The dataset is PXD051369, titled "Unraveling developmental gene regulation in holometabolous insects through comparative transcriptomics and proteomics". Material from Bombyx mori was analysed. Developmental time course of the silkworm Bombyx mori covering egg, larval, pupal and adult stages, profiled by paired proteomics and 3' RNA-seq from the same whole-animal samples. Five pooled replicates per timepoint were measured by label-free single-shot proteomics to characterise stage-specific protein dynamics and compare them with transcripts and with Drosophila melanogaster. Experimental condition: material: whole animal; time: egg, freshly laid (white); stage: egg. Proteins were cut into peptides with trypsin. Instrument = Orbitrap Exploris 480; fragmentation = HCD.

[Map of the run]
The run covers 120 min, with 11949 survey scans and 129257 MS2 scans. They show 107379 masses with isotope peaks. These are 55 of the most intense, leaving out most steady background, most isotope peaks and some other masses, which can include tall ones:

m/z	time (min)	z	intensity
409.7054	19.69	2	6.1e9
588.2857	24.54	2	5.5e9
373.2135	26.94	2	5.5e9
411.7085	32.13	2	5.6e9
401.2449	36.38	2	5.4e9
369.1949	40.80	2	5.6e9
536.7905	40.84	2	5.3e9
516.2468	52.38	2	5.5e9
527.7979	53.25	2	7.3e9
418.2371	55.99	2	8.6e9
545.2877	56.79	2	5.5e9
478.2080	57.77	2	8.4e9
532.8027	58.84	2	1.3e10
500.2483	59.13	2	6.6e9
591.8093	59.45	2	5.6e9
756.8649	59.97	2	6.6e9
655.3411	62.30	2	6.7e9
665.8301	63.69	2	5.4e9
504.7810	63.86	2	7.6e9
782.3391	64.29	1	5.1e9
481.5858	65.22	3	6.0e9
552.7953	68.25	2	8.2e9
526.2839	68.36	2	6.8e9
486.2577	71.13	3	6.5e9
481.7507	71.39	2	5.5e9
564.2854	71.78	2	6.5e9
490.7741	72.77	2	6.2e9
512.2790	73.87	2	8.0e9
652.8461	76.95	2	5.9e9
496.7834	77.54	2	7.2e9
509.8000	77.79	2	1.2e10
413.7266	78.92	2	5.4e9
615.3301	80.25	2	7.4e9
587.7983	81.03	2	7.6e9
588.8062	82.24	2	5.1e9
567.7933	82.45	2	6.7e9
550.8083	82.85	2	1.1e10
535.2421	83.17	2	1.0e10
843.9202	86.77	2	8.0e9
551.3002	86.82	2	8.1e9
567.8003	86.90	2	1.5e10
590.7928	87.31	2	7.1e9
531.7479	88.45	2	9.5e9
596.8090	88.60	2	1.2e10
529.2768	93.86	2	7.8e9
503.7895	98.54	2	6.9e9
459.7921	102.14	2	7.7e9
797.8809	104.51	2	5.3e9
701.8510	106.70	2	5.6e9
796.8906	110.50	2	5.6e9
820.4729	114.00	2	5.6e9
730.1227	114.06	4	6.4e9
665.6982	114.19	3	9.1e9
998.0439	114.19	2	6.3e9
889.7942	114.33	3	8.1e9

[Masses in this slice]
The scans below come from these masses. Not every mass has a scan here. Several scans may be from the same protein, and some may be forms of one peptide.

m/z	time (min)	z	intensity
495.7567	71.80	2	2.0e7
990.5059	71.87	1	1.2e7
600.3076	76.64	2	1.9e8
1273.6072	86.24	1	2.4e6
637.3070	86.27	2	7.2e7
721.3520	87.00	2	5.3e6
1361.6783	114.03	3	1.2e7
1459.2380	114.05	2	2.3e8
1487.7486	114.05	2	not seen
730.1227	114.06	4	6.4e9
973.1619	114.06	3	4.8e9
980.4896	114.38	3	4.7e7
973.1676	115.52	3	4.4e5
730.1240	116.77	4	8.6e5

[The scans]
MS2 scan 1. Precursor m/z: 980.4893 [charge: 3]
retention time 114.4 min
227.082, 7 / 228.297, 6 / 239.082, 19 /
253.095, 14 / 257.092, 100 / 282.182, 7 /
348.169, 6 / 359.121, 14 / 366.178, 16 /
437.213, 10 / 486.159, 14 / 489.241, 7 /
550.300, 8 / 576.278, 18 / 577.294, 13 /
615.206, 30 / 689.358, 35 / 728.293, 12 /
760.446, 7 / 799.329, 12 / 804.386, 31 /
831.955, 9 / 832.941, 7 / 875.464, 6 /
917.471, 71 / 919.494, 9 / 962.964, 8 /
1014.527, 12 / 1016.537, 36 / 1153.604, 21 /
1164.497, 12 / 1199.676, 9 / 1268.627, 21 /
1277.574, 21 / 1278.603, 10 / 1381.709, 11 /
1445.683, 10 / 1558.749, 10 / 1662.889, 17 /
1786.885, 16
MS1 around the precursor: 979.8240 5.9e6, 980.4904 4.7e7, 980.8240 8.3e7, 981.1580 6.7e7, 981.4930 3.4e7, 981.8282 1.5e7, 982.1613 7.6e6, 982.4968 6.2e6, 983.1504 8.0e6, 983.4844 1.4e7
Best hit: FSNDEIALHDLPAIIDHVLDISGQER plus a sodium ion in place of a proton (+21.982 Da), site not determined, probability 90%
Protein: Egg-specific protein (693022, Q17219)
Labelled peaks:
227.082, 7 [unassigned] / 228.297, 6 [unassigned] / 239.082, 19 [unassigned] /
253.095, 14 [internal HD] / 257.092, 100 [unassigned] / 282.182, 7 [internal LPA] /
348.169, 6 [unassigned] / 359.121, 14 [unassigned] / 366.178, 16 [internal LHD] /
437.213, 10 [internal ALHD] / 486.159, 14 [b4] / 489.241, 7 [y4] /
550.300, 8 [unassigned] / 576.278, 18 [y5] / 577.294, 13 [y10^2] /
615.206, 30 [b5] / 689.358, 35 [y6] / 728.293, 12 [b6] /
760.446, 7 [unassigned] / 799.329, 12 [b7] / 804.386, 31 [y7] /
831.955, 9 [y15^2] / 832.941, 7 [unassigned] / 875.464, 6 [unassigned] /
917.471, 71 [y8] / 919.494, 9 [unassigned] / 962.964, 8 [unassigned] /
1014.527, 12 [y18^2] / 1016.537, 36 [y9] / 1153.604, 21 [y10] /
1164.497, 12 [b10] / 1199.676, 9 [unassigned] / 1268.627, 21 [y11] /
1277.574, 21 [b11] / 1278.603, 10 [unassigned] / 1381.709, 11 [y12] /
1445.683, 10 [b13] / 1558.749, 10 [b14] / 1662.889, 17 [y15] /
1786.885, 16 [b16]

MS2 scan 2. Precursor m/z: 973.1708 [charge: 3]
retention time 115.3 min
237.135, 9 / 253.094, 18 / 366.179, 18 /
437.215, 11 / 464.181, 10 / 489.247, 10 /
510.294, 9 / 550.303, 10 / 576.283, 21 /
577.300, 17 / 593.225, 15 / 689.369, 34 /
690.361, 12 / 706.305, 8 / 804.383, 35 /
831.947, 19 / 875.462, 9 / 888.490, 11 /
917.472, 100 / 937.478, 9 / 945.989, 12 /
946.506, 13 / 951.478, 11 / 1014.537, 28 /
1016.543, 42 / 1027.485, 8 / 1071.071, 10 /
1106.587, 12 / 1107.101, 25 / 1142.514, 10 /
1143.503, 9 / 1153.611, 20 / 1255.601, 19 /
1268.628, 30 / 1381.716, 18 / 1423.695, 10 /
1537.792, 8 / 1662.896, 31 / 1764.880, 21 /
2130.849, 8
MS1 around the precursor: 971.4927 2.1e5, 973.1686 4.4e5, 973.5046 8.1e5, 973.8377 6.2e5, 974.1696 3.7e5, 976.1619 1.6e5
Relative to scan 1, the neutral mass is about 21.96 Da lighter. Shared peaks include scan 1's y9, y10, y10^2, y11, y12, y15, y15^2 and y18^2. Shifted by that mass: scan 1's b11 to 1255.601.
Best hit: FSNDEIALHDLPAIIDHVLDISGQER, probability 90%
Protein: Egg-specific protein (693022, Q17219)
Labelled peaks:
237.135, 9 [internal HV] / 253.094, 18 [internal HD] / 366.179, 18 [internal LHD] /
437.215, 11 [internal ALHD] / 464.181, 10 [b4] / 489.247, 10 [y4] /
510.294, 9 [internal PAIID] / 550.303, 10 [unassigned] / 576.283, 21 [y5] /
577.300, 17 [y10^2] / 593.225, 15 [b5] / 689.369, 34 [y6] /
690.361, 12 [unassigned] / 706.305, 8 [b6] / 804.383, 35 [y7] /
831.947, 19 [y15^2] / 875.462, 9 [unassigned] / 888.490, 11 [y16^2] /
917.472, 100 [y8] / 937.478, 9 [y17-NH3^2] / 945.989, 12 [y17^2] /
946.506, 13 [unassigned] / 951.478, 11 [b17^2] / 1014.537, 28 [y18^2] /
1016.543, 42 [y9] / 1027.485, 8 [b9] / 1071.071, 10 [y19^2] /
1106.587, 12 [y20^2] / 1107.101, 25 [unassigned] / 1142.514, 10 [b10] /
1143.503, 9 [unassigned] / 1153.611, 20 [y10] / 1255.601, 19 [b11] /
1268.628, 30 [y11] / 1381.716, 18 [y12] / 1423.695, 10 [b13] /
1537.792, 8 [unassigned] / 1662.896, 31 [y15] / 1764.880, 21 [b16] /
2130.849, 8 [unassigned]

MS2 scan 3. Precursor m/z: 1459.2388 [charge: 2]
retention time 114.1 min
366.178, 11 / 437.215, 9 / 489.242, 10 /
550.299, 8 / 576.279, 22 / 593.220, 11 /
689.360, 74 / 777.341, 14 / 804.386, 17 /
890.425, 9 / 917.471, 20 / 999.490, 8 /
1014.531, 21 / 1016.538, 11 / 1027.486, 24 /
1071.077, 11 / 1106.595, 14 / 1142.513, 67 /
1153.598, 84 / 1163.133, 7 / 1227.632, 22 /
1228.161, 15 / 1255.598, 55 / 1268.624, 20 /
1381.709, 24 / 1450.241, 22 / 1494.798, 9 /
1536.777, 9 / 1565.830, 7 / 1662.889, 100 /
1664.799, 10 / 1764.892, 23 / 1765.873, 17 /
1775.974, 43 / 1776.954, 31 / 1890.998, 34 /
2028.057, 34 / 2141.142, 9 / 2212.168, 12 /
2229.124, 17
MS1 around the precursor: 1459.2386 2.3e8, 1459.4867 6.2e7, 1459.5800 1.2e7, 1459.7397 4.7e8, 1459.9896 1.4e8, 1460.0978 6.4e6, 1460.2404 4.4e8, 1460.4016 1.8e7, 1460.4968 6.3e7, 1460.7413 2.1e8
Same neutral mass as scan 2, at another charge. Shared peaks include scan 2's y9, y10, y11, y12, y15, y18^2, y19^2 and y20^2.
Best hit: FSNDEIALHDLPAIIDHVLDISGQER, probability 99%
Protein: Egg-specific protein (693022, Q17219)
Labelled peaks:
366.178, 11 [internal LHD] / 437.215, 9 [internal ALHD] / 489.242, 10 [y4] /
550.299, 8 [unassigned] / 576.279, 22 [y5] / 593.220, 11 [b5] /
689.360, 74 [y6] / 777.341, 14 [b7] / 804.386, 17 [y7] /
890.425, 9 [b8] / 917.471, 20 [y8] / 999.490, 8 [a9] /
1014.531, 21 [y18^2] / 1016.538, 11 [y9] / 1027.486, 24 [b9] /
1071.077, 11 [y19^2] / 1106.595, 14 [y20^2] / 1142.513, 67 [b10] /
1153.598, 84 [y10] / 1163.133, 7 [y21^2] / 1227.632, 22 [unassigned] /
1228.161, 15 [unassigned] / 1255.598, 55 [b11] / 1268.624, 20 [y11] /
1381.709, 24 [y12] / 1450.241, 22 [prec-H2O^2] / 1494.798, 9 [y13] /
1536.777, 9 [b14] / 1565.830, 7 [y14] / 1662.889, 100 [y15] /
1664.799, 10 [unassigned] / 1764.892, 23 [b16] / 1765.873, 17 [unassigned] /
1775.974, 43 [y16] / 1776.954, 31 [unassigned] / 1890.998, 34 [y17] /
2028.057, 34 [y18] / 2141.142, 9 [y19] / 2212.168, 12 [y20] /
2229.124, 17 [b20]

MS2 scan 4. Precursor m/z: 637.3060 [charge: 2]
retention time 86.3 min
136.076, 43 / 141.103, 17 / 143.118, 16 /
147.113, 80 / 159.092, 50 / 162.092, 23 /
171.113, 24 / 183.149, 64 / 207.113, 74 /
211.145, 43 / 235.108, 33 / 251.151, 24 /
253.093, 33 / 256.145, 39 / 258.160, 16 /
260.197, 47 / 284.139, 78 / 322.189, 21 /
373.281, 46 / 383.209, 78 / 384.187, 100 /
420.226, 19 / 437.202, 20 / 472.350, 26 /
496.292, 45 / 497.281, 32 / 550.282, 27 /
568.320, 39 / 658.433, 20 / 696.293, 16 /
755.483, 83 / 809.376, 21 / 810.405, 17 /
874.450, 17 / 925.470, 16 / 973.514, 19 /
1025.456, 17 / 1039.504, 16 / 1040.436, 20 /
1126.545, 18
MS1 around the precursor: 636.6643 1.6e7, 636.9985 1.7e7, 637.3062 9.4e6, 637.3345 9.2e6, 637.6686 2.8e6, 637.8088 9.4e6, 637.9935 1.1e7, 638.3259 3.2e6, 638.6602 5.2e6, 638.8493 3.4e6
Best hit: FSNDEIALHDL, probability 99%
Protein: Egg-specific protein (693022, Q17219)
Labelled peaks:
136.076, 43 [unassigned] / 141.103, 17 [unassigned] / 143.118, 16 [unassigned] /
147.113, 80 [unassigned] / 159.092, 50 [unassigned] / 162.092, 23 [unassigned] /
171.113, 24 [unassigned] / 183.149, 64 [unassigned] / 207.113, 74 [a2] /
211.145, 43 [unassigned] / 235.108, 33 [b2] / 251.151, 24 [unassigned] /
253.093, 33 [unassigned] / 256.145, 39 [unassigned] / 258.160, 16 [unassigned] /
260.197, 47 [unassigned] / 284.139, 78 [unassigned] / 322.189, 21 [internal ALH] /
373.281, 46 [unassigned] / 383.209, 78 [unassigned] / 384.187, 100 [y3] /
420.226, 19 [unassigned] / 437.202, 20 [unassigned] / 472.350, 26 [unassigned] /
496.292, 45 [unassigned] / 497.281, 32 [y4] / 550.282, 27 [unassigned] /
568.320, 39 [y5] / 658.433, 20 [unassigned] / 696.293, 16 [unassigned] /
755.483, 83 [unassigned] / 809.376, 21 [unassigned] / 810.405, 17 [unassigned] /
874.450, 17 [unassigned] / 925.470, 16 [y8] / 973.514, 19 [unassigned] /
1025.456, 17 [unassigned] / 1039.504, 16 [y9] / 1040.436, 20 [unassigned] /
1126.545, 18 [y10]

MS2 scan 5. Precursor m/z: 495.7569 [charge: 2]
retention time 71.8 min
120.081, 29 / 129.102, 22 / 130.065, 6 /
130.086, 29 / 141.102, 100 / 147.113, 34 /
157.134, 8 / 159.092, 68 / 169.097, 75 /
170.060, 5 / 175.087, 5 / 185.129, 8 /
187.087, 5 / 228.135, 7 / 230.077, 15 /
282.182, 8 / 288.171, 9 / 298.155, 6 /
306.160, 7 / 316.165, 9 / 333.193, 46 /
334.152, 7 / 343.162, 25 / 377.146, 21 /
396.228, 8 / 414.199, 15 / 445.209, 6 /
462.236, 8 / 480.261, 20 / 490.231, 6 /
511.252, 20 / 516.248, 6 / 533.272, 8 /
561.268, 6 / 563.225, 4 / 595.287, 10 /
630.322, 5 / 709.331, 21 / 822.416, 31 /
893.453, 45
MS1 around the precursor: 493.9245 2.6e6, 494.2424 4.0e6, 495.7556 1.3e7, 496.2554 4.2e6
Best hit: PALNDFWK, probability 99%
Protein: Egg-specific protein (693022, Q17219)
Labelled peaks:
120.081, 29 [imm. F] / 129.102, 22 [y1-H2O] / 130.065, 6 [unassigned] /
130.086, 29 [y1-NH3] / 141.102, 100 [a2] / 147.113, 34 [y1] /
157.134, 8 [internal AL-CO] / 159.092, 68 [imm. W] / 169.097, 75 [b2] /
170.060, 5 [unassigned] / 175.087, 5 [unassigned] / 185.129, 8 [internal AL] /
187.087, 5 [unassigned] / 228.135, 7 [internal LN] / 230.077, 15 [internal ND] /
282.182, 8 [b3] / 288.171, 9 [unassigned] / 298.155, 6 [unassigned] /
306.160, 7 [unassigned] / 316.165, 9 [y2-NH3] / 333.193, 46 [y2] /
334.152, 7 [unassigned] / 343.162, 25 [internal LND] / 377.146, 21 [internal NDF] /
396.228, 8 [b4] / 414.199, 15 [internal ALND] / 445.209, 6 [unassigned] /
462.236, 8 [unassigned] / 480.261, 20 [y3] / 490.231, 6 [internal LNDF] /
511.252, 20 [b5] / 516.248, 6 [unassigned] / 533.272, 8 [unassigned] /
561.268, 6 [unassigned] / 563.225, 4 [internal NDFW] / 595.287, 10 [y4] /
630.322, 5 [unassigned] / 709.331, 21 [y5] / 822.416, 31 [y6] /
893.453, 45 [y7]

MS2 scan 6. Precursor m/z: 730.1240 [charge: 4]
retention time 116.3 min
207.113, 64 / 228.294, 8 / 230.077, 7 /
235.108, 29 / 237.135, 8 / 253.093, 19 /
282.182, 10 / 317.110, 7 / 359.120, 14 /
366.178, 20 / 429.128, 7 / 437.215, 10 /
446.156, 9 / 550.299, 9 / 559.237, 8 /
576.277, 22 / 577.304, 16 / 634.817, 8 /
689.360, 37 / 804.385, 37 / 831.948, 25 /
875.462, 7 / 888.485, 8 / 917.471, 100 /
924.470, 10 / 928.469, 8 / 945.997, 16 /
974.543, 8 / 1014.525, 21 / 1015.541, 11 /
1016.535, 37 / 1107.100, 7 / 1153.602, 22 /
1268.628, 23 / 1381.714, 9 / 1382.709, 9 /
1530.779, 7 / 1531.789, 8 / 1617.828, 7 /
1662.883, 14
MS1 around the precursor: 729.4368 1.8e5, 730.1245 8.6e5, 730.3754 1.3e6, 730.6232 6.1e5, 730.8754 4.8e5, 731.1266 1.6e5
Same neutral mass as scan 3, in a different charge state, but 2 min later. Recurring here: scan 3's y7, y8, y9, y10, y11, y12, y15 and y18^2.
Best hit: FSNDEIALHDLPAIIDHVLDISGQER, probability 99%
Protein: Egg-specific protein (693022, Q17219)
Labelled peaks:
207.113, 64 [a2] / 228.294, 8 [unassigned] / 230.077, 7 [internal ND] /
235.108, 29 [b2] / 237.135, 8 [internal HV] / 253.093, 19 [internal HD] /
282.182, 10 [internal LPA] / 317.110, 7 [internal SND] / 359.120, 14 [internal NDE] /
366.178, 20 [internal LHD] / 429.128, 7 [unassigned] / 437.215, 10 [internal ALHD] /
446.156, 9 [internal SNDE] / 550.299, 9 [unassigned] / 559.237, 8 [unassigned] /
576.277, 22 [y5] / 577.304, 16 [y10^2] / 634.817, 8 [y11^2] /
689.360, 37 [y6] / 804.385, 37 [y7] / 831.948, 25 [y15^2] /
875.462, 7 [unassigned] / 888.485, 8 [y16^2] / 917.471, 100 [y8] /
924.470, 10 [unassigned] / 928.469, 8 [unassigned] / 945.997, 16 [y17^2] /
974.543, 8 [unassigned] / 1014.525, 21 [y18^2] / 1015.541, 11 [unassigned] /
1016.535, 37 [y9] / 1107.100, 7 [unassigned] / 1153.602, 22 [y10] /
1268.628, 23 [y11] / 1381.714, 9 [y12] / 1382.709, 9 [y12 iso1] /
1530.779, 7 [unassigned] / 1531.789, 8 [unassigned] / 1617.828, 7 [unassigned] /
1662.883, 14 [y15]

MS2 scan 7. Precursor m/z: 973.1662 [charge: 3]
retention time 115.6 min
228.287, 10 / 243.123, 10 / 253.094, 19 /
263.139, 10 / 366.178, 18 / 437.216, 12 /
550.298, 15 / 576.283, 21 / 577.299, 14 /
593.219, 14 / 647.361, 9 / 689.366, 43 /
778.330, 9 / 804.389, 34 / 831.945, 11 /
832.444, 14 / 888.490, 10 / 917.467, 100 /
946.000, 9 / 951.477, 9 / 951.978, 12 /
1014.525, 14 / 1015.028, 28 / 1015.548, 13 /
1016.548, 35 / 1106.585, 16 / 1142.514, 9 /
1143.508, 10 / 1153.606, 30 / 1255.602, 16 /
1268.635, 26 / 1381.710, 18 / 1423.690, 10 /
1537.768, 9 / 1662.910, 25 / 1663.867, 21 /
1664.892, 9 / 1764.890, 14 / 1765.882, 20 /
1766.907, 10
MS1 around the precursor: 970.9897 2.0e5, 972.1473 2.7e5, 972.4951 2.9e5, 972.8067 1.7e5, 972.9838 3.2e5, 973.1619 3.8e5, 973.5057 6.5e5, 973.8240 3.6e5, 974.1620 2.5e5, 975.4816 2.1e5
The same neutral mass as scan 6, in a different charge state. The peaks in common include scan 6's y10^2, y11, y12, y15, y15^2, y16^2, y17^2 and y18^2.
Best hit: FSNDEIALHDLPAIIDHVLDISGQER, probability 99%
Protein: Egg-specific protein (693022, Q17219)
Labelled peaks:
228.287, 10 [unassigned] / 243.123, 10 [unassigned] / 253.094, 19 [internal HD] /
263.139, 10 [unassigned] / 366.178, 18 [internal LHD] / 437.216, 12 [internal ALHD] /
550.298, 15 [unassigned] / 576.283, 21 [y5] / 577.299, 14 [y10^2] /
593.219, 14 [b5] / 647.361, 9 [unassigned] / 689.366, 43 [y6] /
778.330, 9 [unassigned] / 804.389, 34 [y7] / 831.945, 11 [y15^2] /
832.444, 14 [y15^2 iso1] / 888.490, 10 [y16^2] / 917.467, 100 [y8] /
946.000, 9 [y17^2] / 951.477, 9 [b17^2] / 951.978, 12 [b17^2 iso1] /
1014.525, 14 [y18^2] / 1015.028, 28 [y18^2 iso1] / 1015.548, 13 [unassigned] /
1016.548, 35 [y9] / 1106.585, 16 [y20^2] / 1142.514, 9 [b10] /
1143.508, 10 [b10 iso1] / 1153.606, 30 [y10] / 1255.602, 16 [b11] /
1268.635, 26 [y11] / 1381.710, 18 [y12] / 1423.690, 10 [b13] /
1537.768, 9 [unassigned] / 1662.910, 25 [y15] / 1663.867, 21 [unassigned] /
1664.892, 9 [unassigned] / 1764.890, 14 [b16] / 1765.882, 20 [b16 iso1] /
1766.907, 10 [unassigned]

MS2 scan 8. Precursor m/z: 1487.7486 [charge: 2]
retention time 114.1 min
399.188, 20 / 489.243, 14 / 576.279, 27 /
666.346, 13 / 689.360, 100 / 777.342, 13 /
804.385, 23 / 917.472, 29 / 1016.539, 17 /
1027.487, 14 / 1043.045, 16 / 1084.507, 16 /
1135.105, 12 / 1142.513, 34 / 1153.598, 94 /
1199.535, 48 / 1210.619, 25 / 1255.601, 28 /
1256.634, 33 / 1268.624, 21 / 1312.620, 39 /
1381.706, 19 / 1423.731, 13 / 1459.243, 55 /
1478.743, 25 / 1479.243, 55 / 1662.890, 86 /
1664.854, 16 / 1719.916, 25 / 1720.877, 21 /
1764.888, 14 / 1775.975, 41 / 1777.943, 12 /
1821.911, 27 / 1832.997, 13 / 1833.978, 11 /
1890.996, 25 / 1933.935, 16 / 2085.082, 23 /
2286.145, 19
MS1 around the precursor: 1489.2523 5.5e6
Compared with scan 2, this peptide measures about 56.99 Da heavier. Recurring here: scan 2's y6, y7, y8, y9, y10, y11, y12 and y15. Moved by the same mass, divided by the ion's charge: that scan's b11 to 1312.620, b16 to 1821.911, y18^2 to 1043.045, y20^2 to 1135.105.
Best hit: FSNDEIALH[Carbamidomethyl]DLPAIIDHVLDISGQER, probability 75%
Protein: Egg-specific protein (693022, Q17219), if the peptide is right
Labelled peaks:
399.188, 20 [unassigned] / 489.243, 14 [y4] / 576.279, 27 [y5] /
666.346, 13 [unassigned] / 689.360, 100 [y6] / 777.342, 13 [b7] /
804.385, 23 [y7] / 917.472, 29 [y8] / 1016.539, 17 [y9] /
1027.487, 14 [unassigned] / 1043.045, 16 [y18^2] / 1084.507, 16 [b9] /
1135.105, 12 [y20^2] / 1142.513, 34 [unassigned] / 1153.598, 94 [y10] /
1199.535, 48 [b10] / 1210.619, 25 [unassigned] / 1255.601, 28 [unassigned] /
1256.634, 33 [unassigned] / 1268.624, 21 [y11] / 1312.620, 39 [b11] /
1381.706, 19 [y12] / 1423.731, 13 [unassigned] / 1459.243, 55 [unassigned] /
1478.743, 25 [prec-H2O^2] / 1479.243, 55 [prec-NH3^2] / 1662.890, 86 [y15] /
1664.854, 16 [unassigned] / 1719.916, 25 [unassigned] / 1720.877, 21 [unassigned] /
1764.888, 14 [unassigned] / 1775.975, 41 [y16] / 1777.943, 12 [unassigned] /
1821.911, 27 [b16] / 1832.997, 13 [unassigned] / 1833.978, 11 [unassigned] /
1890.996, 25 [y17] / 1933.935, 16 [unassigned] / 2085.082, 23 [y18] /
2286.145, 19 [b20]

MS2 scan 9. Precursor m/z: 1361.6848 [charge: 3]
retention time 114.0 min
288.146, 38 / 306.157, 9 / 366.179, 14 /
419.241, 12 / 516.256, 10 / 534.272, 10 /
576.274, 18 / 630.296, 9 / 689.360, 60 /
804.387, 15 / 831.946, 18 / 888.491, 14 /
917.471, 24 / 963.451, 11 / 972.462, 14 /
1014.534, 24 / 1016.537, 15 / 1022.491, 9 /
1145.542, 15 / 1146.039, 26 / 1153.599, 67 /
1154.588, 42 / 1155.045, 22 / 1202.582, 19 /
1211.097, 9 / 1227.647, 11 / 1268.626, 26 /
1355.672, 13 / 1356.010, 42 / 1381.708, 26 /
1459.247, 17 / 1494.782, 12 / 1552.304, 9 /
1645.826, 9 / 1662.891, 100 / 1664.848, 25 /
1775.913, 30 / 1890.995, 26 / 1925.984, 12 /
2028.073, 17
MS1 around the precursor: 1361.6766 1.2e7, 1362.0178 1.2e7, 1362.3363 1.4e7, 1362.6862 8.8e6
Compared with scan 2, this peptide measures about 1165.54 Da heavier. The peaks in common include scan 2's y9, y10, y11, y12, y15, y15^2, y16^2 and y18^2.
Best hit: HPALNDFWK[Carbamidomethyl]FSNDEIALHDLPAIIDHVLDISGQER, probability 70%
Protein: Egg-specific protein (693022, Q17219), if the peptide is right
Labelled peaks:
288.146, 38 [b3-H2O] / 306.157, 9 [b3] / 366.179, 14 [internal LHD] /
419.241, 12 [b4] / 516.256, 10 [b5-NH3] / 534.272, 10 [internal K[Carbamidomethyl]FSN] /
576.274, 18 [y5] / 630.296, 9 [b6-H2O] / 689.360, 60 [y6] /
804.387, 15 [y7] / 831.946, 18 [y15^2] / 888.491, 14 [y16^2] /
917.471, 24 [y8] / 963.451, 11 [b8-H2O] / 972.462, 14 [unassigned] /
1014.534, 24 [y18^2] / 1016.537, 15 [y9] / 1022.491, 9 [unassigned] /
1145.542, 15 [b19-H2O^2] / 1146.039, 26 [b19-NH3^2] / 1153.599, 67 [y10] /
1154.588, 42 [unassigned] / 1155.045, 22 [unassigned] / 1202.582, 19 [b20-NH3^2] /
1211.097, 9 [b20^2] / 1227.647, 11 [y22^2] / 1268.626, 26 [y11] /
1355.672, 13 [prec-H2O^3] / 1356.010, 42 [prec-NH3^3] / 1381.708, 26 [y12] /
1459.247, 17 [y26^2] / 1494.782, 12 [y13] / 1552.304, 9 [unassigned] /
1645.826, 9 [unassigned] / 1662.891, 100 [y15] / 1664.848, 25 [unassigned] /
1775.913, 30 [y30^2] / 1890.995, 26 [y17] / 1925.984, 12 [unassigned] /
2028.073, 17 [y18]

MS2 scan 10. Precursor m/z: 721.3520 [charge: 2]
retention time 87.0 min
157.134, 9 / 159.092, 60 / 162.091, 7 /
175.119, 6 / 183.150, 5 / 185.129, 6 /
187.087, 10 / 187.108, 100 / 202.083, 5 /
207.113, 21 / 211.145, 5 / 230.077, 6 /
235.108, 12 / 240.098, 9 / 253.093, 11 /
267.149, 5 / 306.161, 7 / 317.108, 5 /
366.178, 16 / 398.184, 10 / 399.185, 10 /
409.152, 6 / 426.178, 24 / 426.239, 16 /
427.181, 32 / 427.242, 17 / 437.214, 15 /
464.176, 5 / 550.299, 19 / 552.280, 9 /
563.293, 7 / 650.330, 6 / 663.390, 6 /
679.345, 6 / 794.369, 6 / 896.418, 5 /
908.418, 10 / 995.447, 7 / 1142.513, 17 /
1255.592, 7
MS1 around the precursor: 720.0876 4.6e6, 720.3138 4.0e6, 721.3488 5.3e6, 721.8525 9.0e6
Relative to scan 3, this peptide measures about 1475.77 Da lighter. Recurring here: scan 3's b10 and b11. Moved by the same mass: that scan's y18 to 552.280 (y5 here).
Best hit: FSNDEIALHDLPA, probability 85%
Protein: Egg-specific protein (693022, Q17219)
Labelled peaks:
157.134, 9 [unassigned] / 159.092, 60 [unassigned] / 162.091, 7 [unassigned] /
175.119, 6 [unassigned] / 183.150, 5 [unassigned] / 185.129, 6 [unassigned] /
187.087, 10 [unassigned] / 187.108, 100 [y2] / 202.083, 5 [unassigned] /
207.113, 21 [a2] / 211.145, 5 [unassigned] / 230.077, 6 [unassigned] /
235.108, 12 [b2] / 240.098, 9 [unassigned] / 253.093, 11 [unassigned] /
267.149, 5 [unassigned] / 306.161, 7 [unassigned] / 317.108, 5 [internal SND] /
366.178, 16 [internal LHD] / 398.184, 10 [unassigned] / 399.185, 10 [unassigned] /
409.152, 6 [unassigned] / 426.178, 24 [unassigned] / 426.239, 16 [unassigned] /
427.181, 32 [unassigned] / 427.242, 17 [unassigned] / 437.214, 15 [internal ALHD] /
464.176, 5 [b4] / 550.299, 19 [unassigned] / 552.280, 9 [y5] /
563.293, 7 [unassigned] / 650.330, 6 [unassigned] / 663.390, 6 [unassigned] /
679.345, 6 [unassigned] / 794.369, 6 [unassigned] / 896.418, 5 [unassigned] /
908.418, 10 [unassigned] / 995.447, 7 [unassigned] / 1142.513, 17 [b10] /
1255.592, 7 [b11]

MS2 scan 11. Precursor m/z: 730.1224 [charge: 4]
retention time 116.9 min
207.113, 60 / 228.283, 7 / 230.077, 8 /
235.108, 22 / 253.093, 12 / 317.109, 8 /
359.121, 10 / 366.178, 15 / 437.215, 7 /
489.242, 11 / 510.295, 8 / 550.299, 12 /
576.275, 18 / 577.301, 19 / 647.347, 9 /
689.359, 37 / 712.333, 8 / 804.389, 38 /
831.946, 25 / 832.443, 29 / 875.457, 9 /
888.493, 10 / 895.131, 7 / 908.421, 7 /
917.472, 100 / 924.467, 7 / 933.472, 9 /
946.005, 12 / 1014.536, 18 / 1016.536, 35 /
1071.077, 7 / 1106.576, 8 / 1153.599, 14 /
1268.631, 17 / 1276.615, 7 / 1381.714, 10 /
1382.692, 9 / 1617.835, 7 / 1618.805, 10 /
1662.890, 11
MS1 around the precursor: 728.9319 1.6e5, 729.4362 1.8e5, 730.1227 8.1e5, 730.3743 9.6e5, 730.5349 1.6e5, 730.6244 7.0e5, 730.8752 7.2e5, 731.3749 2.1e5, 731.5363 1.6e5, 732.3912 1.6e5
The same neutral mass as scan 3, in a different charge state, but 3 min later. The peaks in common include that scan's y8, y9, y10, y11, y12, y15, y18^2 and y19^2.
Best hit: FSNDEIALHDLPAIIDHVLDISGQER, probability 99%
Protein: Egg-specific protein (693022, Q17219)
Labelled peaks:
207.113, 60 [a2] / 228.283, 7 [unassigned] / 230.077, 8 [internal ND] /
235.108, 22 [b2] / 253.093, 12 [internal HD] / 317.109, 8 [internal SND] /
359.121, 10 [internal NDE] / 366.178, 15 [internal LHD] / 437.215, 7 [internal ALHD] /
489.242, 11 [y4] / 510.295, 8 [internal PAIID] / 550.299, 12 [unassigned] /
576.275, 18 [y5] / 577.301, 19 [y10^2] / 647.347, 9 [unassigned] /
689.359, 37 [y6] / 712.333, 8 [unassigned] / 804.389, 38 [y7] /
831.946, 25 [y15^2] / 832.443, 29 [y15^2 iso1] / 875.457, 9 [unassigned] /
888.493, 10 [y16^2] / 895.131, 7 [y24^3] / 908.421, 7 [unassigned] /
917.472, 100 [y8] / 924.467, 7 [unassigned] / 933.472, 9 [unassigned] /
946.005, 12 [y17^2] / 1014.536, 18 [y18^2] / 1016.536, 35 [y9] /
1071.077, 7 [y19^2] / 1106.576, 8 [unassigned] / 1153.599, 14 [y10] /
1268.631, 17 [y11] / 1276.615, 7 [unassigned] / 1381.714, 10 [y12] /
1382.692, 9 [unassigned] / 1617.835, 7 [unassigned] / 1618.805, 10 [unassigned] /
1662.890, 11 [y15]

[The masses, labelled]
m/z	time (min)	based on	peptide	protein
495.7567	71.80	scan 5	PALNDFWK	Egg-specific protein (Q17219)
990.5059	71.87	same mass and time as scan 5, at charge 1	PALNDFWK	Egg-specific protein (Q17219)
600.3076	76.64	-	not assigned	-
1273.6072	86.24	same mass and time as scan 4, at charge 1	FSNDEIALHDL	Egg-specific protein (Q17219)
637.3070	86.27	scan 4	FSNDEIALHDL	Egg-specific protein (Q17219)
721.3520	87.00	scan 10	FSNDEIALHDLPA	Egg-specific protein (Q17219)
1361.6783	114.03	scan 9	HPALNDFWK[Carbamidomethyl]FSNDEIALHDLPAIIDHVLDISGQER (uncertain)	Egg-specific protein (Q17219), if the peptide is right
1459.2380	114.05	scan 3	FSNDEIALHDLPAIIDHVLDISGQER	Egg-specific protein (Q17219)
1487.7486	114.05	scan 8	FSNDEIALH[Carbamidomethyl]DLPAIIDHVLDISGQER (uncertain)	Egg-specific protein (Q17219), if the peptide is right
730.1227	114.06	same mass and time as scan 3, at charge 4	FSNDEIALHDLPAIIDHVLDISGQER	Egg-specific protein (Q17219)
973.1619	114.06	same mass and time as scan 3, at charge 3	FSNDEIALHDLPAIIDHVLDISGQER	Egg-specific protein (Q17219)
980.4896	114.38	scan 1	FSNDEIALHDLPAIIDHVLDISGQER plus a sodium ion in place of a proton (+21.982 Da), site not determined	Egg-specific protein (Q17219)
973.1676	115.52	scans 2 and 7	FSNDEIALHDLPAIIDHVLDISGQER	Egg-specific protein (Q17219)
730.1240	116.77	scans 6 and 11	FSNDEIALHDLPAIIDHVLDISGQER	Egg-specific protein (Q17219)

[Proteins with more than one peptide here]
- Scans 1, 2, 3, 4, 5, 6, 7, 10 and 11: 4 peptides of Egg-specific protein (693022, Q17219). These scans cover residues 288-321 of its 559 residues. Scans 8 and 9 may belong here too.